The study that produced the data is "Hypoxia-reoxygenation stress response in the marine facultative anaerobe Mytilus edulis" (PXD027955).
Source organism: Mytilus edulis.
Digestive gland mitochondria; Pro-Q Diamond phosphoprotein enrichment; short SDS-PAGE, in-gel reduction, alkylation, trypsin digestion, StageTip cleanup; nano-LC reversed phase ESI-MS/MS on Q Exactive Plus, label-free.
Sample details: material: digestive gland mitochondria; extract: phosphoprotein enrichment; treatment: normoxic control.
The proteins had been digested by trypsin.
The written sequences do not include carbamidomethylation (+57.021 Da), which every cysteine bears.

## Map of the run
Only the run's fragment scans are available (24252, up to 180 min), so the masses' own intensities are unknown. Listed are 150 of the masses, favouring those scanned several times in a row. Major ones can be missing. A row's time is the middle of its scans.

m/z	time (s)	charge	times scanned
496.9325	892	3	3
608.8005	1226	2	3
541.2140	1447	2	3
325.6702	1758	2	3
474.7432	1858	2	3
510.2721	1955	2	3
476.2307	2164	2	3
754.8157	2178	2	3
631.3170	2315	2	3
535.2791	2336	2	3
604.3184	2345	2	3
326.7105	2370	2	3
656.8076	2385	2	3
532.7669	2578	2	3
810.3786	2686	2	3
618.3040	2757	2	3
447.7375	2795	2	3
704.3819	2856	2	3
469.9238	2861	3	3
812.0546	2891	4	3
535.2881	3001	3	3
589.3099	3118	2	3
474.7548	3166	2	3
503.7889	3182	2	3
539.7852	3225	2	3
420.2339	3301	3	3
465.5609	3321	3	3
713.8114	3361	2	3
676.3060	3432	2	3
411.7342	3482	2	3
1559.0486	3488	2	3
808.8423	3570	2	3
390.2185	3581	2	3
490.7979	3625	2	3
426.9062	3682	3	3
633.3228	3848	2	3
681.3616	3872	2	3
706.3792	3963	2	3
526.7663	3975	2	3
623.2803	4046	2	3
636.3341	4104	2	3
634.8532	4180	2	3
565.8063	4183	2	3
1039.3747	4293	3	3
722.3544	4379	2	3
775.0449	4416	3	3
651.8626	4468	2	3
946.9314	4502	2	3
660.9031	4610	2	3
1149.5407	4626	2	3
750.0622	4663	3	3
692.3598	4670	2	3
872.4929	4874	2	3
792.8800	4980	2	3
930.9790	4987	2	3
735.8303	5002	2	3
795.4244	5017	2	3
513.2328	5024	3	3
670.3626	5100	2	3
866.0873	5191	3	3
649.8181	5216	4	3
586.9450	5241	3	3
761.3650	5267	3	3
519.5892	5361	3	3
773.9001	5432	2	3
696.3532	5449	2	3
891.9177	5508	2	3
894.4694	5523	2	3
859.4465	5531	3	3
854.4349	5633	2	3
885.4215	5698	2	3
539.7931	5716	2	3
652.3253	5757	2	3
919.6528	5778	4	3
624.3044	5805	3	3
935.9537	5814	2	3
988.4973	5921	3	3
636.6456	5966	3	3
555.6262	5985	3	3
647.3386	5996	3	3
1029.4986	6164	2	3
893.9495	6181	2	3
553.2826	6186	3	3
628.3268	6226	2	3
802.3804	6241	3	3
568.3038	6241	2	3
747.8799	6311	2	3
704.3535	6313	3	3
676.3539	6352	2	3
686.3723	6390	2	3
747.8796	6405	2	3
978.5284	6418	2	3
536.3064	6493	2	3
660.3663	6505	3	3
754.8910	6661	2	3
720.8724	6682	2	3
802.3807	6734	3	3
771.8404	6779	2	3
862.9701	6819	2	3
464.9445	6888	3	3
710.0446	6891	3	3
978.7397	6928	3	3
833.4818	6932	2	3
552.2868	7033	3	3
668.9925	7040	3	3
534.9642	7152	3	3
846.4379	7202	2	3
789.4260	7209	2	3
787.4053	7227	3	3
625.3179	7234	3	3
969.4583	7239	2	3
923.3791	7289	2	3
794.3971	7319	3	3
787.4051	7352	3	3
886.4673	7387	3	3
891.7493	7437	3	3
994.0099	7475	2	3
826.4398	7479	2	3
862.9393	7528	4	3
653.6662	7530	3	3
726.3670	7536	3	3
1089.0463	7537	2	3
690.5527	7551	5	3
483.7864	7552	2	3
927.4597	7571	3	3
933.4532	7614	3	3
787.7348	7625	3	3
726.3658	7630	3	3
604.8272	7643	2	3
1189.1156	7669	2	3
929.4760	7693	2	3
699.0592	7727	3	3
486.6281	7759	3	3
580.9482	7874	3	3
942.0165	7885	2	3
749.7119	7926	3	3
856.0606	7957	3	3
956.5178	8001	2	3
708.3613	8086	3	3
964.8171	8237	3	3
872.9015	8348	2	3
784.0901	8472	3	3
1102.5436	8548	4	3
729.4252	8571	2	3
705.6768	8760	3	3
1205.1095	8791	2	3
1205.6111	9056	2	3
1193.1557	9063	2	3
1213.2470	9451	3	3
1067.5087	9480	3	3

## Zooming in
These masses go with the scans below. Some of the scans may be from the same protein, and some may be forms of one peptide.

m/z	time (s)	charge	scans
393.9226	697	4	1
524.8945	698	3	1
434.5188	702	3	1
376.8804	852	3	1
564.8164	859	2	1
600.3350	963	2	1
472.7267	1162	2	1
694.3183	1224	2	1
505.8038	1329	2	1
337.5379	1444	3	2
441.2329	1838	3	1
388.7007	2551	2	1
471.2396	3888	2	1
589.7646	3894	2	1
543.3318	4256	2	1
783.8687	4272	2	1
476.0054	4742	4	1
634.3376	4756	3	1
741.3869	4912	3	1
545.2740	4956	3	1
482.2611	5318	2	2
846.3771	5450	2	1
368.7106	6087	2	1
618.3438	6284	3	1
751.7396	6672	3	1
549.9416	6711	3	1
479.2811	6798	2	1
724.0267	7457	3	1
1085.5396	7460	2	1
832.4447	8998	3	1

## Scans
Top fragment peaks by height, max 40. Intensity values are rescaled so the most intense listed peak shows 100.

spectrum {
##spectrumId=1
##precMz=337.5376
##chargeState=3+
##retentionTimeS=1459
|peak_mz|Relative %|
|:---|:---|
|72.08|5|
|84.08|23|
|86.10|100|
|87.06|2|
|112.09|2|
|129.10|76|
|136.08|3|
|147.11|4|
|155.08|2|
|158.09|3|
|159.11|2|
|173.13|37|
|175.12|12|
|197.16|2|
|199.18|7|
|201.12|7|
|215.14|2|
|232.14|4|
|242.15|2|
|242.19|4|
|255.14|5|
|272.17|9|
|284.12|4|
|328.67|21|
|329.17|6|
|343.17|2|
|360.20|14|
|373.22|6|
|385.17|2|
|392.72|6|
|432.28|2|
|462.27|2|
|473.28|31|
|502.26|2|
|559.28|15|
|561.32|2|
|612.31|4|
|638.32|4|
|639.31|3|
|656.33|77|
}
Peak identities: 84.08 -> immonium K-NH3, 86.10 -> immonium L/I, 112.09 -> immonium R-NH3, 155.08 -> internal PG, 158.09 -> y(1)-NH3, 175.12 -> y(1), 199.18 -> a(2), 242.19 -> internal LK, 255.14 -> y(2)-NH3, 272.17 -> y(2), 284.12 -> internal PGE, 328.67 -> y(6)²⁺, 373.22 -> y(3), 385.17 -> internal PGET, 392.72 -> y(7)²⁺, 502.26 -> y(4), 559.28 -> y(5), 638.32 -> y(6)-H2O, 639.31 -> y(6)-NH3, 656.33 -> y(6)
Assignment: LLKPGETPR
Estimated confidence: 99%
From: PGRMC1_2 (MEDL_12809, A0A8S3QME0)

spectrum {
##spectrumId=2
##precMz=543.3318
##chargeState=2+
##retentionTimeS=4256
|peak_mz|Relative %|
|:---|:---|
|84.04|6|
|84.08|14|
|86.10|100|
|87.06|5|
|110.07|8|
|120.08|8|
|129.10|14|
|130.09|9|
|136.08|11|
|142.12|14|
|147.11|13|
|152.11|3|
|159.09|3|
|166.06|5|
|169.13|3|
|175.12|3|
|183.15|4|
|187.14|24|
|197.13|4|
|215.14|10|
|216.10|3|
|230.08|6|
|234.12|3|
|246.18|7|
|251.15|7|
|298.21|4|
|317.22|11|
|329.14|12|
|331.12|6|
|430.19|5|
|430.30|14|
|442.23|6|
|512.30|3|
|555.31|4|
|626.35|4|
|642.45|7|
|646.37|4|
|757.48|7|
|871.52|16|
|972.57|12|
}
Peak identities: 84.08 -> immonium K-NH3, 86.10 -> immonium L/I, 87.06 -> immonium N, 129.10 -> y(1)-H2O, 130.09 -> y(1)-NH3, 147.11 -> y(1), 187.14 -> a(2), 197.13 -> b(2)-H2O, 215.14 -> b(2), 216.10 -> internal TN, 230.08 -> internal ND, 246.18 -> y(2), 298.21 -> internal ILA, 317.22 -> y(3), 329.14 -> internal NDV, 331.12 -> internal TND, 430.19 -> internal TNDV, 430.30 -> y(4), 442.23 -> internal NDVI, 642.45 -> y(6), 757.48 -> y(7), 871.52 -> y(8), 972.57 -> y(9)
Assignment: ITNDVILAVK
Estimated confidence: 99%
From: STXBP1 (MEDL_53419, A0A8S3UIT7)

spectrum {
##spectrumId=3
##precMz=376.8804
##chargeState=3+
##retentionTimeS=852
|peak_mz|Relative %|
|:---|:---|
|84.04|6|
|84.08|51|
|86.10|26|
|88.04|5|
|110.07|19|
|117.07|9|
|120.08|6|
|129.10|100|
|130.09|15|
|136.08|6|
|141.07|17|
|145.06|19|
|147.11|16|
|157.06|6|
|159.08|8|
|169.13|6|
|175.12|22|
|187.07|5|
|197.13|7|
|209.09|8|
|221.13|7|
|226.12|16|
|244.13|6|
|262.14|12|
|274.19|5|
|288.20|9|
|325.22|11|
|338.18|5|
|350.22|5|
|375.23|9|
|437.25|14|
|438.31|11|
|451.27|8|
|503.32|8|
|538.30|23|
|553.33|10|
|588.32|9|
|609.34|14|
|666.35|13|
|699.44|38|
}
Peak identities: 84.08 -> immonium K-NH3, 86.10 -> immonium L/I, 88.04 -> immonium D, 129.10 -> y(1)-H2O, 130.09 -> y(1)-NH3, 147.11 -> y(1), 159.08 -> a(2), 187.07 -> b(2), 244.13 -> y(2)-H2O, 262.14 -> y(2), 325.22 -> internal KPV, 350.22 -> y(6)²⁺, 375.23 -> y(3), 438.31 -> internal PVKI, 503.32 -> y(4), 553.33 -> internal PVKID, 699.44 -> y(6)
Assignment: ADDKPVKIDK
Estimated confidence: 99%
From: Signal peptidase complex subunit 2 (MEDL_27263, A0A8S3RX54)

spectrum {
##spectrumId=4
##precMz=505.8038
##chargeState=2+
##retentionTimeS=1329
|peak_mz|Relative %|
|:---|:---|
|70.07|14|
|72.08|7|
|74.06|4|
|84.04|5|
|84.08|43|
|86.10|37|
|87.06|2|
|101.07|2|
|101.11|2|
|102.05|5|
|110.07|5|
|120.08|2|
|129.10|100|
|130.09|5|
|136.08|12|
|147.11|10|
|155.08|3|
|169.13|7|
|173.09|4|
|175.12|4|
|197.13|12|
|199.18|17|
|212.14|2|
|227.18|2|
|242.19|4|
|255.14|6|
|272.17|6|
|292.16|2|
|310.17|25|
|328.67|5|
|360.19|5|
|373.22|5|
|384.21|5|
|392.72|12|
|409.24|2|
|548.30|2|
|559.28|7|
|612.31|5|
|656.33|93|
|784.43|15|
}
The same neutral mass as scan 1, at another charge, but 2 min earlier. The peaks in common include scan 1's y(1), y(2), y(3), y(5), y(6), y(6)²⁺ and y(7)²⁺.
Peak identities: 70.07 -> immonium P, 74.06 -> immonium T, 84.04 -> immonium E-H2O, 84.08 -> immonium K-NH3, 86.10 -> immonium L/I, 101.11 -> immonium K, 102.05 -> immonium E, 155.08 -> internal PG, 175.12 -> y(1), 199.18 -> a(2), 227.18 -> b(2), 242.19 -> internal LK, 255.14 -> y(2)-NH3, 272.17 -> y(2), 328.67 -> y(6)²⁺, 373.22 -> y(3), 384.21 -> y(7)-NH3²⁺, 392.72 -> y(7)²⁺, 559.28 -> y(5), 656.33 -> y(6), 784.43 -> y(7)
Assignment: LLKPGETPR
Estimated confidence: 99%
From: PGRMC1_2 (MEDL_12809, A0A8S3QME0)

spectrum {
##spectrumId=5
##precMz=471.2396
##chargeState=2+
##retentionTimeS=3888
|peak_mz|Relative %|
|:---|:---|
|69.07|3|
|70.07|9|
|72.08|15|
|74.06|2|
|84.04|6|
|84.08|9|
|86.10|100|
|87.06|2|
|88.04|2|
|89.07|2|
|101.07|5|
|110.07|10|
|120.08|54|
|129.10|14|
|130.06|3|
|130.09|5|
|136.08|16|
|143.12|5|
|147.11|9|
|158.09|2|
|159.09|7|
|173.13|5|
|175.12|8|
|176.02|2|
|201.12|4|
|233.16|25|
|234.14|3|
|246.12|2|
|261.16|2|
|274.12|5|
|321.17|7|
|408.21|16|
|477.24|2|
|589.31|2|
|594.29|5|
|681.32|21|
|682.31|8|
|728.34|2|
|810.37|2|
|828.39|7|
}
Peak identities: 84.08 -> immonium K-NH3, 86.10 -> immonium L/I, 120.08 -> immonium F, 129.10 -> y(1)-H2O, 130.09 -> y(1)-NH3, 147.11 -> y(1), 159.09 -> immonium W, 233.16 -> a(2), 234.14 -> y(2), 246.12 -> internal SW-CO, 261.16 -> b(2), 274.12 -> internal SW, 321.17 -> y(3), 408.21 -> y(4), 594.29 -> y(5), 681.32 -> y(6), 810.37 -> y(7)-H2O, 828.39 -> y(7)
Assignment: IFSWSSSK
Estimated confidence: 99%
From: Uncharacterized protein (MEDL_51975, A0A8S3U0B4)

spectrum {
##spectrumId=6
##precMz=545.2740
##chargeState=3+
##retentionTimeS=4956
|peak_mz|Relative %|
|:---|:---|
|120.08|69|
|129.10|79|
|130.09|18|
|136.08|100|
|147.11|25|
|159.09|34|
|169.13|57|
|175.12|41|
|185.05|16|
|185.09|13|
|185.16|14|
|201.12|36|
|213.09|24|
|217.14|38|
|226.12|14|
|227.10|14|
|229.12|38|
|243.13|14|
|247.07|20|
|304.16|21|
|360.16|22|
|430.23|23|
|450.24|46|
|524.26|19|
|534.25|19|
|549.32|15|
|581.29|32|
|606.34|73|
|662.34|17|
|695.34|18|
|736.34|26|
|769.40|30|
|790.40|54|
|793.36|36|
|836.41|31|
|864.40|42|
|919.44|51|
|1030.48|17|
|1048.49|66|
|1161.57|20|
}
Peak identities: 120.08 -> immonium F, 136.08 -> immonium Y, 175.12 -> y(1), 360.16 -> b(6)-NH3²⁺, 450.24 -> y(4), 524.26 -> b(4), 549.32 -> y(5), 606.34 -> y(6), 736.34 -> b(6), 769.40 -> y(7), 793.36 -> b(7), 836.41 -> a(8), 864.40 -> b(8)
Assignment: RFYGPDGAYGVFAGR at M+1
Estimated confidence: 90%
From: PGRMC1_2 (MEDL_12809, A0A8S3QME0)

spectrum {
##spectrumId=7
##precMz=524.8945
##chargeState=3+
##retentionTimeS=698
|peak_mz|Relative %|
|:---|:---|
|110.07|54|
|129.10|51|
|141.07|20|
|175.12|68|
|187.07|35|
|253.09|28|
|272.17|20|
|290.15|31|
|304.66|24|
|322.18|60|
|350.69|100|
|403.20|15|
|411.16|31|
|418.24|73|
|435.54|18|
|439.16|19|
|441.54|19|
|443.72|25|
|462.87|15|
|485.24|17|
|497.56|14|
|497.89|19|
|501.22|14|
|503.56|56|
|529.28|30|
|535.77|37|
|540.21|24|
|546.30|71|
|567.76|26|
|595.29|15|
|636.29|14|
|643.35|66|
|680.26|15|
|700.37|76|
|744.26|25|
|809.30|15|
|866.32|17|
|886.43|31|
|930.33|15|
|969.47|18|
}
Peak identities: 110.07 -> immonium H, 175.12 -> y(1), 187.07 -> b(2), 253.09 -> internal DH, 290.15 -> y(2), 322.18 -> y(5)²⁺, 350.69 -> y(6)²⁺, 411.16 -> a(4), 418.24 -> y(3), 439.16 -> b(4), 443.72 -> y(8)²⁺, 462.87 -> y(12)³⁺, 501.22 -> y(13)³⁺, 503.56 -> precursor-CH4SO³⁺, 529.28 -> y(4)-NH3, 535.77 -> y(10)-CH4SO²⁺, 540.21 -> b(5), 546.30 -> y(4), 567.76 -> y(10)²⁺, 636.29 -> y(11)²⁺, 643.35 -> y(5), 680.26 -> b(7)-CH4SO, 700.37 -> y(6), 744.26 -> b(7), 809.30 -> b(8)-CH4SO, 866.32 -> b(9)-CH4SO, 886.43 -> y(8), 930.33 -> b(9), 969.47 -> y(9)-CH4SO
Assignment: ADDHTM[+15.9949]GEGPQKDR
Estimated confidence: 99%
From: STXBP1 (MEDL_53419, A0A8S3UIT7)

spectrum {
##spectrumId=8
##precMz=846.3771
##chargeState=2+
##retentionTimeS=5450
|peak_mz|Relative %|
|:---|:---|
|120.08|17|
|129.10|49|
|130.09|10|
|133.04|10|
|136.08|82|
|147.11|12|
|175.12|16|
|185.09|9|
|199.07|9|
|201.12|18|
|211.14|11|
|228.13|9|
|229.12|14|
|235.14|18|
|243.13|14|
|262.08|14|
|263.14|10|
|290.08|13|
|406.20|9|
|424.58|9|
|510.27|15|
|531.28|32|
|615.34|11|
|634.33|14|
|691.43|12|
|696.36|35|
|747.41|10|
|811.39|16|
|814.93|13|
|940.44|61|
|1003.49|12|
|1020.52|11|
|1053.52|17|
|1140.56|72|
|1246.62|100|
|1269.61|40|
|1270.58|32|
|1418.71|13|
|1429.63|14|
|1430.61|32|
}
Peak identities: 120.08 -> immonium F, 133.04 -> immonium C(cam), 136.08 -> immonium Y, 175.12 -> y(1), 201.12 -> internal SL, 235.14 -> a(2), 243.13 -> internal LE, 262.08 -> internal CE-CO, 263.14 -> b(2), 290.08 -> internal CE, 406.20 -> y(7)²⁺, 510.27 -> y(4), 696.36 -> y(6), 811.39 -> y(7), 940.44 -> y(8), 1053.52 -> y(9), 1140.56 -> y(10), 1269.61 -> y(11), 1429.63 -> y(12)
Assignment: VYCESLEDSVSTFR
Estimated confidence: 90%
From: Sorting nexin-16 (MEDL_58853, A0A8S3ULL2)

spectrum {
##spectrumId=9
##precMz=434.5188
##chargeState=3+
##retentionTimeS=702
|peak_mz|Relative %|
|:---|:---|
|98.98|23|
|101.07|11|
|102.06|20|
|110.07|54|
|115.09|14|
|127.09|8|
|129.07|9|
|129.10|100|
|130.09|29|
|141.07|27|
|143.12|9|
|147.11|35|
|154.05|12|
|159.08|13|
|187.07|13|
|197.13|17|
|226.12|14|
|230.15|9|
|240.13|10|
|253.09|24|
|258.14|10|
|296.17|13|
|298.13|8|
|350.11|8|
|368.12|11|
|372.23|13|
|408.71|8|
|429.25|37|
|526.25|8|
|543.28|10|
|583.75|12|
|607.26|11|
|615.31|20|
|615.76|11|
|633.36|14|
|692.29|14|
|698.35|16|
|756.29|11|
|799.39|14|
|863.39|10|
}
Compared with scan 7, this peptide measures about 271.13 Da lighter. Recurring here: that scan's b(2). Moved by the same mass: that scan's y(3) to 147.11 (y(1) here), y(5) to 372.23 (y(3) here), y(6) to 429.25 (y(4) here), y(8) to 615.31 (y(6) here).
Peak identities: 101.07 -> immonium Q, 102.06 -> immonium E, 110.07 -> immonium H, 129.10 -> y(1)-H2O, 130.09 -> y(1)-NH3, 147.11 -> y(1), 159.08 -> a(2), 187.07 -> b(2), 258.14 -> y(2)-NH3, 368.12 -> internal DDH, 372.23 -> y(3), 429.25 -> y(4), 583.75 -> y(11)-CH4SO²⁺, 615.31 -> y(6), 615.76 -> y(11)²⁺, 698.35 -> y(7)-CH4SO, 799.39 -> y(8)-CH4SO, 863.39 -> y(8)
Assignment: ADDHTM[+15.9949]GEGPQK
Estimated confidence: 99%
From: STXBP1 (MEDL_53419, A0A8S3UIT7)

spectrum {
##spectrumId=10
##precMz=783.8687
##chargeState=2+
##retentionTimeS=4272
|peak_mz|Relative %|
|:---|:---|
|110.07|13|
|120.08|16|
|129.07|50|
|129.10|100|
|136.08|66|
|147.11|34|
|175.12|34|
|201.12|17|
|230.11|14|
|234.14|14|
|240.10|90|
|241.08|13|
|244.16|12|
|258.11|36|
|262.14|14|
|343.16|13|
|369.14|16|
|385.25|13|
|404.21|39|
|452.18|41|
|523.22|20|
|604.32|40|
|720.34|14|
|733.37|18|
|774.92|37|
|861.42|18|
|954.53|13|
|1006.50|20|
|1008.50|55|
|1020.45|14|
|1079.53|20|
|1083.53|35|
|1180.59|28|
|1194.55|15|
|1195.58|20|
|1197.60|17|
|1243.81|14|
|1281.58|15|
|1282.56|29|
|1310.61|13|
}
Peak identities: 120.08 -> immonium F, 129.10 -> y(1)-H2O, 147.11 -> y(1), 201.12 -> internal SL, 230.11 -> a(2), 240.10 -> b(2)-H2O, 241.08 -> b(2)-NH3, 258.11 -> b(2), 262.14 -> y(2), 369.14 -> b(3)-H2O, 404.21 -> y(4), 604.32 -> y(6), 733.37 -> y(7), 861.42 -> y(8), 1008.50 -> y(9), 1079.53 -> y(10), 1180.59 -> y(11)
Assignment: EQETAFQESLAADK
Estimated confidence: 99%
From: FAF1 (MEDL_24143, A0A8S3RUB8)

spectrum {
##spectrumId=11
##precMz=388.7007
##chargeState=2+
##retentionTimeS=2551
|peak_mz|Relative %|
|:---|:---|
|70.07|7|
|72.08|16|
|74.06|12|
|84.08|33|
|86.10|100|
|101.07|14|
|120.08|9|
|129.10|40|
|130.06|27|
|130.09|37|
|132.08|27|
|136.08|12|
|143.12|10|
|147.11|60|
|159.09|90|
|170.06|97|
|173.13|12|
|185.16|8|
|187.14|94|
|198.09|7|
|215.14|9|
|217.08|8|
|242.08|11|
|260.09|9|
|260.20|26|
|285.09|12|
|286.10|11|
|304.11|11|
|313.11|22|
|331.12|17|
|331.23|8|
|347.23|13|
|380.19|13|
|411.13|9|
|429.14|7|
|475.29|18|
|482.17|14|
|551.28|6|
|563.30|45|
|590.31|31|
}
Peak identities: 84.08 -> immonium K-NH3, 86.10 -> immonium L/I, 129.10 -> y(1)-H2O, 130.09 -> y(1)-NH3, 147.11 -> y(1), 159.09 -> immonium W, 242.08 -> internal DGS-H2O, 260.09 -> internal DGS, 260.20 -> y(2), 331.12 -> internal DGSA, 331.23 -> y(3), 380.19 -> precursor-NH3²⁺, 475.29 -> y(5), 590.31 -> y(6)
Assignment: WDGSAIK
Estimated confidence: 99%
From: Signal peptidase complex subunit 2 (MEDL_27263, A0A8S3RX54)

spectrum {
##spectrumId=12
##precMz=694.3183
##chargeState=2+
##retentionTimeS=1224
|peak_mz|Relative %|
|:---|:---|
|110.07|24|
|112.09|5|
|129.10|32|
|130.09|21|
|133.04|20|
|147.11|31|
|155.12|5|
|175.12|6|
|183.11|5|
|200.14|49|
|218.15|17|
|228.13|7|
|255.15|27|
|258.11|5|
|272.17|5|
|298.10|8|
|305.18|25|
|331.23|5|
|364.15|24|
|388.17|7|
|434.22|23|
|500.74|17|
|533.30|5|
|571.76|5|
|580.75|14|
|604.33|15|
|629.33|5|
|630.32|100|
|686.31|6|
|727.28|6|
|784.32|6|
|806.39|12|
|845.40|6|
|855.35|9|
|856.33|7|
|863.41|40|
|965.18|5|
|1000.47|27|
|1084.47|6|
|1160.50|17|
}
Peak identities: 110.07 -> immonium H, 129.10 -> y(1)-H2O, 130.09 -> y(1)-NH3, 133.04 -> immonium C(cam), 147.11 -> y(1), 200.14 -> a(2), 218.15 -> y(2), 228.13 -> b(2), 298.10 -> internal CH, 305.18 -> y(3), 388.17 -> b(3), 434.22 -> y(4), 500.74 -> y(10)²⁺, 533.30 -> y(5), 571.76 -> y(11)-H2O²⁺, 580.75 -> y(11)²⁺, 604.33 -> y(6), 784.32 -> b(7), 806.39 -> y(8), 845.40 -> y(9)-H2O, 855.35 -> b(8), 863.41 -> y(9), 1000.47 -> y(10), 1160.50 -> y(11)
Assignment: NICHGSDAVESAK
Estimated confidence: 99%
From: Nucleoside diphosphate kinase (MEDL_55757, A0A8S3ULS9)

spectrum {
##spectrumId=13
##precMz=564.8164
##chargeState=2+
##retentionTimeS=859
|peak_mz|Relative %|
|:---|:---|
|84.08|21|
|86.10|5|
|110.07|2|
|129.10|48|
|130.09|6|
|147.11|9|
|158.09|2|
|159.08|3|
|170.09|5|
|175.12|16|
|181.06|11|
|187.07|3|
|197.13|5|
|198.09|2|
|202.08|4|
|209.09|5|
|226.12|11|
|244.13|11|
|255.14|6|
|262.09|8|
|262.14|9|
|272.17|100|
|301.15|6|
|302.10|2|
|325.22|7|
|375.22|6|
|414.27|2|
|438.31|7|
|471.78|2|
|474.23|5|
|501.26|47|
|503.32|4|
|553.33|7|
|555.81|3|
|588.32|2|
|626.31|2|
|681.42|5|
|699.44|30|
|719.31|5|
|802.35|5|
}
Same neutral mass as scan 3, at another charge and at about the same time. Recurring here: scan 3's b(2), y(1), y(2), y(3), y(4) and y(6).
Peak identities: 84.08 -> immonium K-NH3, 86.10 -> immonium L/I, 129.10 -> y(1)-H2O, 130.09 -> y(1)-NH3, 147.11 -> y(1), 159.08 -> a(2), 187.07 -> b(2), 244.13 -> y(2)-H2O, 262.14 -> y(2), 302.10 -> b(3), 325.22 -> internal KPV, 375.22 -> y(3), 414.27 -> y(7)²⁺, 438.31 -> internal PVKI, 471.78 -> y(8)²⁺, 503.32 -> y(4), 553.33 -> internal PVKID, 555.81 -> precursor-H2O²⁺, 626.31 -> b(6), 681.42 -> y(6)-H2O, 699.44 -> y(6)
Assignment: ADDKPVKIDK
Estimated confidence: 99%
From: Signal peptidase complex subunit 2 (MEDL_27263, A0A8S3RX54)

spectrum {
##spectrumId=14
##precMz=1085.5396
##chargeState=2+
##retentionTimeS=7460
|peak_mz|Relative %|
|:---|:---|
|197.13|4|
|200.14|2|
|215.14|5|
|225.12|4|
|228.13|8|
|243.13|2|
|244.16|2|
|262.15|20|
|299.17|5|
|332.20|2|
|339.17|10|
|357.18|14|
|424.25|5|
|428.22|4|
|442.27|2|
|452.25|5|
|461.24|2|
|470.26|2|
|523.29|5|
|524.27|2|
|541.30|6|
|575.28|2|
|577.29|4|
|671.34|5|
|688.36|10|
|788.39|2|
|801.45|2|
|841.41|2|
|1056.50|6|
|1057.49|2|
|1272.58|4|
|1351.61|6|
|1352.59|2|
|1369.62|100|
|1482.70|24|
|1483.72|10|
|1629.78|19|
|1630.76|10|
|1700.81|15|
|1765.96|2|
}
Peak identities: 200.14 -> internal IN-CO, 215.14 -> a(2), 225.12 -> b(2)-H2O, 228.13 -> internal IN, 243.13 -> b(2), 262.15 -> y(2), 299.17 -> internal NIA, 332.20 -> internal IAF, 339.17 -> b(3)-H2O, 357.18 -> b(3), 442.27 -> a(4), 452.25 -> b(4)-H2O, 470.26 -> b(4), 523.29 -> b(5)-H2O, 524.27 -> b(5)-NH3, 541.30 -> b(5), 577.29 -> y(5), 671.34 -> b(6)-NH3, 688.36 -> b(6), 801.45 -> b(7), 841.41 -> y(7), 1056.50 -> y(9), 1272.58 -> y(11), 1351.61 -> y(12)-H2O, 1352.59 -> y(12)-NH3, 1369.62 -> y(12), 1482.70 -> y(13), 1629.78 -> y(14), 1700.81 -> y(15)
Assignment: EINIAFLPSESQTYSLDSR
Estimated confidence: 99%
From: STXBP1 (MEDL_53419, A0A8S3UIT7)

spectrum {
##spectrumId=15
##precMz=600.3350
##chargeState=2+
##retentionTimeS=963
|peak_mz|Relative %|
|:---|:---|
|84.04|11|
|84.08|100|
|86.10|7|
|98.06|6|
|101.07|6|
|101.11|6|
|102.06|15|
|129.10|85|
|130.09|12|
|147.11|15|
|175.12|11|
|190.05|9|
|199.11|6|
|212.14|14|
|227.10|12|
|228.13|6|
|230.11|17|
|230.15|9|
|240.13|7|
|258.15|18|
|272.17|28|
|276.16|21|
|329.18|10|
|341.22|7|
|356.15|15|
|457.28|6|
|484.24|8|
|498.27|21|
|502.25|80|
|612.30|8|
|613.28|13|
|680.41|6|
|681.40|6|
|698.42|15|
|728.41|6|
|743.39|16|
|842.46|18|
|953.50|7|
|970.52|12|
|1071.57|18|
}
Peak identities: 84.04 -> immonium Q-NH3, 84.08 -> immonium K-NH3, 86.10 -> immonium L/I, 101.07 -> immonium Q, 101.11 -> a(1), 129.10 -> y(1)-H2O, 130.09 -> y(1)-NH3, 147.11 -> y(1), 212.14 -> b(2)-H2O, 230.15 -> b(2), 258.15 -> y(2)-NH3, 728.41 -> y(6), 842.46 -> y(7), 953.50 -> y(8)-NH3, 970.52 -> y(8), 1071.57 -> y(9)
Assignment: KTQNGPWLQK
Estimated confidence: 90%
From: HAT C-terminal dimerisation domain-containing protein (MEDL_16214, A0A8S3R3B8)

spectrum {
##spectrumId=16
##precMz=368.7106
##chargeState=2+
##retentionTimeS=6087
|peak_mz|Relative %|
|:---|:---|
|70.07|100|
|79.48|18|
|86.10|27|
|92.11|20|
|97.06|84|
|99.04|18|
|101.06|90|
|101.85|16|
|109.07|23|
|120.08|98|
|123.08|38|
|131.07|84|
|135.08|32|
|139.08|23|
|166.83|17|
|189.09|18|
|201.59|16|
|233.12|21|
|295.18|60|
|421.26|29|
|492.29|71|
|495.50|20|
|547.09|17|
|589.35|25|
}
Peak identities: 120.08 -> immonium F, 421.26 -> y(3), 492.29 -> y(4)
Assignment: GSVAFVR at M+1
Estimated confidence: 45%
From: Uncharacterized protein (MEDL_51975, A0A8S3U0B4), if the peptide is right

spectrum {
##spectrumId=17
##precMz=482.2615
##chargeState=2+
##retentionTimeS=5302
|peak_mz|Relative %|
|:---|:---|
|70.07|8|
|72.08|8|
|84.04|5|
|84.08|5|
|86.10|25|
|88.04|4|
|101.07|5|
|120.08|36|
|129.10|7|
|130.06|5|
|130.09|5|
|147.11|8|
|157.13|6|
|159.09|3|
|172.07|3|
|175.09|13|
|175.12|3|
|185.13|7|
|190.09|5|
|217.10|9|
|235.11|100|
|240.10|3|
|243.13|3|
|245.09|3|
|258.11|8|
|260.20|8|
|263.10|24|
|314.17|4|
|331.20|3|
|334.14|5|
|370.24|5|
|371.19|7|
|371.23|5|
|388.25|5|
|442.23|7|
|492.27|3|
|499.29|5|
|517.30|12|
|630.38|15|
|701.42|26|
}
Peak identities: 84.04 -> immonium E-H2O, 84.08 -> immonium K-NH3, 86.10 -> immonium L/I, 88.04 -> a(1), 101.07 -> immonium Q, 120.08 -> immonium F, 129.10 -> y(1)-H2O, 130.09 -> y(1)-NH3, 147.11 -> y(1), 157.13 -> internal AL-CO, 185.13 -> internal AL, 235.11 -> a(2), 240.10 -> internal EQ-H2O, 243.13 -> internal LE, 245.09 -> b(2)-H2O, 258.11 -> internal EQ, 260.20 -> y(2), 263.10 -> b(2), 314.17 -> internal ALE, 334.14 -> b(3), 370.24 -> y(3)-H2O, 371.19 -> internal LEQ, 371.23 -> y(3)-NH3, 388.25 -> y(3), 442.23 -> internal ALEQ, 499.29 -> y(4)-H2O, 517.30 -> y(4), 630.38 -> y(5), 701.42 -> y(6)
Assignment: DFALEQLK
Estimated confidence: 99%
From: PGRMC1_2 (MEDL_12809, A0A8S3QME0)

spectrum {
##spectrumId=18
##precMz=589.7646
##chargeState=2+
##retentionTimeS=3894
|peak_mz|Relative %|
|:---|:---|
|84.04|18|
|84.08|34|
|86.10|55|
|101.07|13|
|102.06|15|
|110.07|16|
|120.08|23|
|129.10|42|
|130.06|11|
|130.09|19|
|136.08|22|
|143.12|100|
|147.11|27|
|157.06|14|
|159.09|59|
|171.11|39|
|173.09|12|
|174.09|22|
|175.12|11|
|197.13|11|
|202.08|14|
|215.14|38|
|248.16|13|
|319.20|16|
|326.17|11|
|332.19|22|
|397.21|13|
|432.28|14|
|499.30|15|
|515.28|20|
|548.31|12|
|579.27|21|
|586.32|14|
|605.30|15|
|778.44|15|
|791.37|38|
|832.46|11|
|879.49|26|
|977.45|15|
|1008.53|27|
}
Peak identities: 84.04 -> immonium E-H2O, 84.08 -> immonium K-NH3, 101.07 -> immonium Q, 102.06 -> immonium E, 129.10 -> y(1)-H2O, 130.09 -> y(1)-NH3, 147.11 -> y(1), 159.09 -> immonium W, 174.09 -> a(2), 202.08 -> b(2), 332.19 -> y(3), 605.30 -> y(5), 791.37 -> y(7), 977.45 -> y(8)
Assignment: NSWGESWGQK
Estimated confidence: 99%
From: CTSL (MEDL_9886, A0A8S3QII9)

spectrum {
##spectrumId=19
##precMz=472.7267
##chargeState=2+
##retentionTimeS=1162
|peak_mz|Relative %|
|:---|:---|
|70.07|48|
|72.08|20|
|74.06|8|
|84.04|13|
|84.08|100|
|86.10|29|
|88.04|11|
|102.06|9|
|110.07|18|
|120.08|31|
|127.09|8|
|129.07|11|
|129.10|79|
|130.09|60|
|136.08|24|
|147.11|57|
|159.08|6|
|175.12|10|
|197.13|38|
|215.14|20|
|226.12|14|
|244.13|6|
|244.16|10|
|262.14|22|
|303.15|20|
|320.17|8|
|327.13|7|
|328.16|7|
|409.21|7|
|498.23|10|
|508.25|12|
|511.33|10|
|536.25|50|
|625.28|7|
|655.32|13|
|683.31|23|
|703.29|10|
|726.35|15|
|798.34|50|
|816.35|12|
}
Peak identities: 84.04 -> immonium E-H2O, 84.08 -> immonium K-NH3, 88.04 -> immonium D, 102.06 -> immonium E, 120.08 -> immonium F, 129.10 -> y(1)-H2O, 130.09 -> y(1)-NH3, 136.08 -> immonium Y, 147.11 -> y(1), 244.13 -> y(2)-H2O, 262.14 -> y(2), 303.15 -> b(2)-NH3, 320.17 -> b(2), 409.21 -> y(3), 508.25 -> a(4), 536.25 -> b(4), 625.28 -> y(5), 655.32 -> a(5), 683.31 -> b(5), 798.34 -> b(6)
Assignment: YRSEFDK
Estimated confidence: 95%
From: STXBP1 (MEDL_53419, A0A8S3UIT7)

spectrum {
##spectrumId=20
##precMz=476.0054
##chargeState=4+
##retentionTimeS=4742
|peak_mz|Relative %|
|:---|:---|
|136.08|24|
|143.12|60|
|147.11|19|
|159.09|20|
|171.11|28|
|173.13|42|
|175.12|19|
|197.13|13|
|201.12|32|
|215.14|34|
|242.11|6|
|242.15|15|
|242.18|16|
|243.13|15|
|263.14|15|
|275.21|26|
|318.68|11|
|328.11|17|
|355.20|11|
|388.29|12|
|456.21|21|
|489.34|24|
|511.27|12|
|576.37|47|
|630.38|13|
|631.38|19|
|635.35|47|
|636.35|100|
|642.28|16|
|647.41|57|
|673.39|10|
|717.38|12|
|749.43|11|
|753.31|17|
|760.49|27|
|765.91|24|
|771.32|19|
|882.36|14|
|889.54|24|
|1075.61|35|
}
Peak identities: 147.11 -> y(1), 159.09 -> immonium W, 242.15 -> b(3), 275.21 -> y(2), 328.11 -> internal PDD, 388.29 -> y(3), 456.21 -> internal PDDK, 489.34 -> y(4), 576.37 -> y(5), 630.38 -> y(6)-NH3, 642.28 -> internal PDDKW, 647.41 -> y(6), 717.38 -> y(12)²⁺, 760.49 -> y(7), 765.91 -> y(13)²⁺, 889.54 -> y(8), 1075.61 -> y(9)
Assignment: AGLEPDDKWELASTLKK
Estimated confidence: 99%
From: Signal peptidase complex subunit 2 (MEDL_27263, A0A8S3RX54)

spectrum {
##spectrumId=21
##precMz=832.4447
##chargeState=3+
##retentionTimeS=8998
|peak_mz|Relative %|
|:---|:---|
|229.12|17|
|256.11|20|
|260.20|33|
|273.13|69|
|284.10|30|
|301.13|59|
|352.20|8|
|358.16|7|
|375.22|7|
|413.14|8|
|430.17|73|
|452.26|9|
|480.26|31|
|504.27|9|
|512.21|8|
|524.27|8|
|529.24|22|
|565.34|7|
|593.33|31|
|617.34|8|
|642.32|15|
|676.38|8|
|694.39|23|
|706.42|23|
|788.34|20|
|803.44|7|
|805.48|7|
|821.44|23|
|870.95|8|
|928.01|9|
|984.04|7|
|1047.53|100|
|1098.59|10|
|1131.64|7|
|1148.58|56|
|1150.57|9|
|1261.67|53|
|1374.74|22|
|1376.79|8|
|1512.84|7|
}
Peak identities: 229.12 -> internal EV, 260.20 -> y(2), 273.13 -> a(2), 284.10 -> b(2)-NH3, 301.13 -> b(2), 352.20 -> internal THL, 358.16 -> internal LED, 375.22 -> y(3), 413.14 -> b(3)-NH3, 430.17 -> b(3), 504.27 -> y(4), 512.21 -> b(4)-NH3, 524.27 -> y(9)²⁺, 529.24 -> b(4), 617.34 -> y(5), 642.32 -> b(5), 803.44 -> y(7)-H2O, 821.44 -> y(7), 870.95 -> y(16)²⁺, 984.04 -> y(18)²⁺, 1047.53 -> y(9), 1148.58 -> y(10), 1261.67 -> y(11), 1374.74 -> y(12)
Assignment: NWEVLIGATHLLTPEGFLEDLK
Estimated confidence: 99%
From: STXBP1 (MEDL_53419, A0A8S3UIT7)

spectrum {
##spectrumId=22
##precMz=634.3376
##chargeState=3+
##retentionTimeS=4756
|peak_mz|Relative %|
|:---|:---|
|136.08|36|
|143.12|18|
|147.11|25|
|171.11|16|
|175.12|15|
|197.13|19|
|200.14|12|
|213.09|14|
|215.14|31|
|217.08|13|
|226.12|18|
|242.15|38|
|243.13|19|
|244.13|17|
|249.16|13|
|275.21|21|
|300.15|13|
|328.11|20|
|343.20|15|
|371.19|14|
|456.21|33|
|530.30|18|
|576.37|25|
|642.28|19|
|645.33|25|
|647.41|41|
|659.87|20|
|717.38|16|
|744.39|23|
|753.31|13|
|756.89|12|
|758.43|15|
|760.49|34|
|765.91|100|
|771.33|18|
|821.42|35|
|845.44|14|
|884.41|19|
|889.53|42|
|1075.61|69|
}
Same neutral mass as scan 20, at another charge and at about the same time. Recurring here: scan 20's y(2), y(5), y(6), y(7), y(8), y(9), y(12)²⁺ and y(13)²⁺.
Peak identities: 143.12 -> internal GL-CO, 147.11 -> y(1), 171.11 -> internal GL, 197.13 -> internal TL-H2O, 213.09 -> internal PD, 215.14 -> internal TL, 242.15 -> b(3), 243.13 -> internal LE, 244.13 -> internal DK, 275.21 -> y(2), 300.15 -> internal GLE, 328.11 -> internal PDD, 343.20 -> a(4), 371.19 -> b(4), 456.21 -> internal PDDK, 576.37 -> y(5), 642.28 -> internal PDDKW, 647.41 -> y(6), 659.87 -> y(11)²⁺, 717.38 -> y(12)²⁺, 760.49 -> y(7), 765.91 -> y(13)²⁺, 771.33 -> internal PDDKWE, 821.42 -> y(14)-H2O²⁺, 889.53 -> y(8), 1075.61 -> y(9)
Assignment: AGLEPDDKWELASTLKK
Estimated confidence: 99%
From: Signal peptidase complex subunit 2 (MEDL_27263, A0A8S3RX54)

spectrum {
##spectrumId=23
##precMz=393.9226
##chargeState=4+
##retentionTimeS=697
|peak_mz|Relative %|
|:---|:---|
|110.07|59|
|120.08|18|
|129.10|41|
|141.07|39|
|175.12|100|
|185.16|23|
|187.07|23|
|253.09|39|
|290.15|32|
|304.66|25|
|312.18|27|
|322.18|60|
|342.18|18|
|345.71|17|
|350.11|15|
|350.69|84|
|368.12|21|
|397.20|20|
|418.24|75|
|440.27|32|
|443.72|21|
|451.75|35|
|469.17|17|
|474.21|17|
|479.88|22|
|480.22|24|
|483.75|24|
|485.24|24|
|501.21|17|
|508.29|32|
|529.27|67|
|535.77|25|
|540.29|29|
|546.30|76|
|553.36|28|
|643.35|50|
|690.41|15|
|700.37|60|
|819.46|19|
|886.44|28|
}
The same neutral mass as scan 7, at another charge and at about the same time. Shared peaks include scan 7's y(4), y(5), y(5)²⁺, y(6), y(6)²⁺, y(8), y(8)²⁺ and y(13)³⁺.
Peak identities: 110.07 -> immonium H, 175.12 -> y(1), 187.07 -> b(2), 253.09 -> internal DH, 290.15 -> y(2), 322.18 -> y(5)²⁺, 342.18 -> y(6)-NH3²⁺, 350.69 -> y(6)²⁺, 368.12 -> internal DDH, 418.24 -> y(3), 443.72 -> y(8)²⁺, 469.17 -> internal DDHT, 501.21 -> y(13)³⁺, 529.27 -> y(4)-NH3, 546.30 -> y(4), 643.35 -> y(5), 700.37 -> y(6), 886.44 -> y(8)
Assignment: ADDHTM[+15.9949]GEGPQKDR
Estimated confidence: 99%
From: STXBP1 (MEDL_53419, A0A8S3UIT7)

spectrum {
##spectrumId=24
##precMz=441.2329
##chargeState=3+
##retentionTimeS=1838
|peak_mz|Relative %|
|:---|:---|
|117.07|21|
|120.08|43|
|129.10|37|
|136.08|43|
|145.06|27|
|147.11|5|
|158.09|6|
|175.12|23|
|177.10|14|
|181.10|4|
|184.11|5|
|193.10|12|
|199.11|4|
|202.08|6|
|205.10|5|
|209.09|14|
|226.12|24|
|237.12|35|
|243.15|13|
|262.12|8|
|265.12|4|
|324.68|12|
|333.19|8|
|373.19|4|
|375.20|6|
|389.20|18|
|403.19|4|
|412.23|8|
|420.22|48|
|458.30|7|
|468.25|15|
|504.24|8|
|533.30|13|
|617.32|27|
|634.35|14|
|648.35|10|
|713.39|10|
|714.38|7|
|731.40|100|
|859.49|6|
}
Peak identities: 117.07 -> a(2), 120.08 -> immonium F, 145.06 -> b(2), 158.09 -> y(1)-NH3, 175.12 -> y(1), 177.10 -> internal GF-CO, 181.10 -> internal PT-H2O, 199.11 -> internal PT, 202.08 -> b(3), 205.10 -> internal GF, 243.15 -> internal NK, 262.12 -> internal FN, 333.19 -> y(3), 403.19 -> y(4)-NH3, 420.22 -> y(4), 533.30 -> y(5), 617.32 -> y(6)-NH3, 634.35 -> y(6), 713.39 -> y(7)-H2O, 714.38 -> y(7)-NH3, 731.40 -> y(7), 859.49 -> y(8)
Assignment: SGGFNKPTISSAR
Estimated confidence: 99%
From: STXBP1 (MEDL_53419, A0A8S3UIT7)

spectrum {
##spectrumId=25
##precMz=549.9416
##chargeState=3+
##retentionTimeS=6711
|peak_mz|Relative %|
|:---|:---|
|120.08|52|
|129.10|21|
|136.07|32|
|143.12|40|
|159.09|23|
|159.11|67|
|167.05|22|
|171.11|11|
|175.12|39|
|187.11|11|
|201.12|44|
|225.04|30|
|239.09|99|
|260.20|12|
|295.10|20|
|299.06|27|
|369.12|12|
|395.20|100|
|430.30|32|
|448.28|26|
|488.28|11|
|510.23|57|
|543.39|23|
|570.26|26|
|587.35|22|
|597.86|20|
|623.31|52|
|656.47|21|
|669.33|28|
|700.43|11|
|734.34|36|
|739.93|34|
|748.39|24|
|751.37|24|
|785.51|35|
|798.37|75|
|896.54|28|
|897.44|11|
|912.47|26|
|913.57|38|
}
Peak identities: 120.08 -> immonium F, 136.07 -> immonium Y, 175.12 -> y(1), 201.12 -> a(2), 395.20 -> y(3), 510.23 -> y(4), 570.26 -> b(5), 623.31 -> y(5), 669.33 -> b(6), 734.34 -> y(6)-NH3, 751.37 -> y(6), 798.37 -> b(7), 897.44 -> b(8)
Assignment: DLFHGVEVQLDGYR
Estimated confidence: 99%
From: Uncharacterized protein (MEDL_12691, A0A8S3QS46)

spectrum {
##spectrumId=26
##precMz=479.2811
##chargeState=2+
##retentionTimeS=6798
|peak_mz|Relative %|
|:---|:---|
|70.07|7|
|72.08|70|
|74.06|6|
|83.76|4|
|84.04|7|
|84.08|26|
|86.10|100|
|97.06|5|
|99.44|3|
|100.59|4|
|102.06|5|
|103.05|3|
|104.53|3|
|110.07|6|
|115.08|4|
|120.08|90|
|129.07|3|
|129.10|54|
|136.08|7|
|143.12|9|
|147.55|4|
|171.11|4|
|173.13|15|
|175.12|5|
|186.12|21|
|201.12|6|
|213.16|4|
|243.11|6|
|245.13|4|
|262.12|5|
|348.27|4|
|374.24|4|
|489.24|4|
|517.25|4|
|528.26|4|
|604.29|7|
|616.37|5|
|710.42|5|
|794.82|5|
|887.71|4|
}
Peak identities: -
Assignment: none found

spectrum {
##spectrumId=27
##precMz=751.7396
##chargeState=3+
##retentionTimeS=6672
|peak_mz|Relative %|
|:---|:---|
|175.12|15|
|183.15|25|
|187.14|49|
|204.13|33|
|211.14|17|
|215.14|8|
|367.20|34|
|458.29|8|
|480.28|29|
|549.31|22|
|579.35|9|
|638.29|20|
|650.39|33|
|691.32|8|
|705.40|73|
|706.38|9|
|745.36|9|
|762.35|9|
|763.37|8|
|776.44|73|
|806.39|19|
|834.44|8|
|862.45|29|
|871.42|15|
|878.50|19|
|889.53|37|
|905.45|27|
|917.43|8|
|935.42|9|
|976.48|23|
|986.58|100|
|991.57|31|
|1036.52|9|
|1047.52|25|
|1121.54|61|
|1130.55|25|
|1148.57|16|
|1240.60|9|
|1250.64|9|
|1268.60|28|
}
Peak identities: -
Assignment: unassigned

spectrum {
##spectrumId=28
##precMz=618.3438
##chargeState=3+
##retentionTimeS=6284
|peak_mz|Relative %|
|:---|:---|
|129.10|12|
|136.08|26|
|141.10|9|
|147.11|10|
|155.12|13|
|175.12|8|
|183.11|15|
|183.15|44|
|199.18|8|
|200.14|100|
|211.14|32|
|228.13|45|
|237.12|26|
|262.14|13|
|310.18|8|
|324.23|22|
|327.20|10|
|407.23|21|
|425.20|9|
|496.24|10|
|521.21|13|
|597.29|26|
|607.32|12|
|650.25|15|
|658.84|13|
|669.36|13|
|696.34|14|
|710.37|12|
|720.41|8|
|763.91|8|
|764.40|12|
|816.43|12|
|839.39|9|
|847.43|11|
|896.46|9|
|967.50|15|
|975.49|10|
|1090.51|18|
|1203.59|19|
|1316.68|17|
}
Peak identities: 129.10 -> y(1)-H2O, 136.08 -> immonium Y, 147.11 -> y(1), 183.15 -> internal PI-CO, 200.14 -> a(2), 211.14 -> internal PI, 228.13 -> b(2), 262.14 -> y(2), 310.18 -> b(3)-NH3, 324.23 -> internal PIL, 327.20 -> b(3), 407.23 -> b(4)-NH3, 425.20 -> y(3), 496.24 -> y(4), 597.29 -> y(5), 658.84 -> y(11)²⁺, 710.37 -> y(6), 763.91 -> y(13)²⁺, 847.43 -> y(7), 975.49 -> y(8), 1090.51 -> y(9), 1203.59 -> y(10), 1316.68 -> y(11)
Assignment: NIVPILLDQHITAYDK
Estimated confidence: 99%
From: STXBP1 (MEDL_53419, A0A8S3UIT7)

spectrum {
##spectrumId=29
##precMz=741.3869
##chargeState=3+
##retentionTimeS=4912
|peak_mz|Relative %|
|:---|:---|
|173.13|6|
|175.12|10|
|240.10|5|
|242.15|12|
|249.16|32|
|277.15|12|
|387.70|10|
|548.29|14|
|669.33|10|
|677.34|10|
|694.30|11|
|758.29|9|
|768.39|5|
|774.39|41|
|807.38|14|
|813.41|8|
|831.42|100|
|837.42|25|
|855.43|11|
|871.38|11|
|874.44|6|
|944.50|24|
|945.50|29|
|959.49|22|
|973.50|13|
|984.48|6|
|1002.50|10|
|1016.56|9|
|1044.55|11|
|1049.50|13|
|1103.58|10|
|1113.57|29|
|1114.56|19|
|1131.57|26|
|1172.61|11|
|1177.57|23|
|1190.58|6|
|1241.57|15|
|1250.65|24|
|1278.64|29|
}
Peak identities: -
Assignment: no reliable match

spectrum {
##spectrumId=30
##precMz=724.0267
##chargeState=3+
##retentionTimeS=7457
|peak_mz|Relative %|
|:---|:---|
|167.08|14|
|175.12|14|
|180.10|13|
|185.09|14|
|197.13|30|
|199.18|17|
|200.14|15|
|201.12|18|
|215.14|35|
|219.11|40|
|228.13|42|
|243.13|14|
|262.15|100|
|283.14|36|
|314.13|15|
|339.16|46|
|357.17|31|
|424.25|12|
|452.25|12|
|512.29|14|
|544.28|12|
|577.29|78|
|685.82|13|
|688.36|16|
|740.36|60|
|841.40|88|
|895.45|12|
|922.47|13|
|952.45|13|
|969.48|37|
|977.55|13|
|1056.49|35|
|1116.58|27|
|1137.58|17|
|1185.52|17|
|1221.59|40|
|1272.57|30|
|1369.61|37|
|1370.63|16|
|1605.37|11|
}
Same neutral mass as scan 14, at another charge and at about the same time. Recurring here: that scan's b(3), b(6), y(2), y(5), y(7), y(9), y(11) and y(12).
Peak identities: 167.08 -> internal PS-H2O, 175.12 -> y(1), 185.09 -> internal PS, 200.14 -> internal IN-CO, 201.12 -> internal SL, 215.14 -> a(2), 219.11 -> internal AF, 228.13 -> internal IN, 243.13 -> b(2), 262.15 -> y(2), 314.13 -> internal PSE, 339.16 -> b(3)-H2O, 357.17 -> b(3), 452.25 -> b(4)-H2O, 577.29 -> y(5), 688.36 -> b(6), 740.36 -> y(6), 841.40 -> y(7), 1056.49 -> y(9), 1185.52 -> y(10), 1272.57 -> y(11), 1369.61 -> y(12)
Assignment: EINIAFLPSESQTYSLDSR
Estimated confidence: 99%
From: STXBP1 (MEDL_53419, A0A8S3UIT7)

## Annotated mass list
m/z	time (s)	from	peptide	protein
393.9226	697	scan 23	ADDHTM[+15.9949]GEGPQKDR	STXBP1 (A0A8S3UIT7)
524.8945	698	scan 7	ADDHTM[+15.9949]GEGPQKDR	STXBP1 (A0A8S3UIT7)
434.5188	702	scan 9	ADDHTM[+15.9949]GEGPQK	STXBP1 (A0A8S3UIT7)
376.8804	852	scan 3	ADDKPVKIDK	Signal peptidase complex subunit 2 (A0A8S3RX54)
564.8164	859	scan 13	ADDKPVKIDK	Signal peptidase complex subunit 2 (A0A8S3RX54)
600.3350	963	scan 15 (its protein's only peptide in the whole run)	KTQNGPWLQK	HAT C-terminal dimerisation domain-containing protein (A0A8S3R3B8) (rests on one peptide)
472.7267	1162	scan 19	YRSEFDK	STXBP1 (A0A8S3UIT7)
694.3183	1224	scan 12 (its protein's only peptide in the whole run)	NICHGSDAVESAK	Nucleoside diphosphate kinase (A0A8S3ULS9) (rests on one peptide)
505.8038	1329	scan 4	LLKPGETPR	PGRMC1_2 (A0A8S3QME0)
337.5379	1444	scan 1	LLKPGETPR	PGRMC1_2 (A0A8S3QME0)
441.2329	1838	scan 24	SGGFNKPTISSAR	STXBP1 (A0A8S3UIT7)
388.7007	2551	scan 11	WDGSAIK	Signal peptidase complex subunit 2 (A0A8S3RX54)
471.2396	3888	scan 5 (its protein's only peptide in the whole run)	IFSWSSSK	Uncharacterized protein (A0A8S3U0B4) (rests on one peptide)
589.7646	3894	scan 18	NSWGESWGQK	CTSL (A0A8S3QII9)
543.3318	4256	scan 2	ITNDVILAVK	STXBP1 (A0A8S3UIT7)
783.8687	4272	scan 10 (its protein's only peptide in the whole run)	EQETAFQESLAADK	FAF1 (A0A8S3RUB8) (rests on one peptide)
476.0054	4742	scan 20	AGLEPDDKWELASTLKK	Signal peptidase complex subunit 2 (A0A8S3RX54)
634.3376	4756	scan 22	AGLEPDDKWELASTLKK	Signal peptidase complex subunit 2 (A0A8S3RX54)
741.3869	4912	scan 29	unlabelled	-
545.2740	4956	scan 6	RFYGPDGAYGVFAGR at M+1	PGRMC1_2 (A0A8S3QME0)
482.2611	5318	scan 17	DFALEQLK	PGRMC1_2 (A0A8S3QME0)
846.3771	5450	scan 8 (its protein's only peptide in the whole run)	VYCESLEDSVSTFR	Sorting nexin-16 (A0A8S3ULL2) (rests on one peptide)
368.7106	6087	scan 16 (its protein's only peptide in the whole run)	GSVAFVR at M+1 (only a guess)	Uncharacterized protein (A0A8S3U0B4), if the peptide is right (rests on one peptide)
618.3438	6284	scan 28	NIVPILLDQHITAYDK	STXBP1 (A0A8S3UIT7)
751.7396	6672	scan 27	unlabelled	-
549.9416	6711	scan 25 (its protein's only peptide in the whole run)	DLFHGVEVQLDGYR	Uncharacterized protein (A0A8S3QS46) (rests on one peptide)
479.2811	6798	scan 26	unlabelled	-
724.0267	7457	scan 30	EINIAFLPSESQTYSLDSR	STXBP1 (A0A8S3UIT7)
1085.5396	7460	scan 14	EINIAFLPSESQTYSLDSR	STXBP1 (A0A8S3UIT7)
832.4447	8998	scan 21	NWEVLIGATHLLTPEGFLEDLK	STXBP1 (A0A8S3UIT7)

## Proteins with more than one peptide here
- Scans 1, 4, 6 and 17: 3 peptides of PGRMC1_2 (MEDL_12809, A0A8S3QME0). These scans cover residues 65-72, 99-113 and 164-172 of its 193 residues.
- Scans 2, 7, 9, 14, 19, 21, 23, 24, 28 and 30: 8 peptides of STXBP1 (MEDL_53419, A0A8S3UIT7). These scans cover residues 11-20, 129-147, 188-194, 211-224, 386-401, 515-527 and 571-592 of its 596 residues.
- Scans 3, 11, 13, 20 and 22: 3 peptides of Signal peptidase complex subunit 2 (MEDL_27263, A0A8S3RX54). These scans cover residues 6-22 and 114-130 of its 191 residues.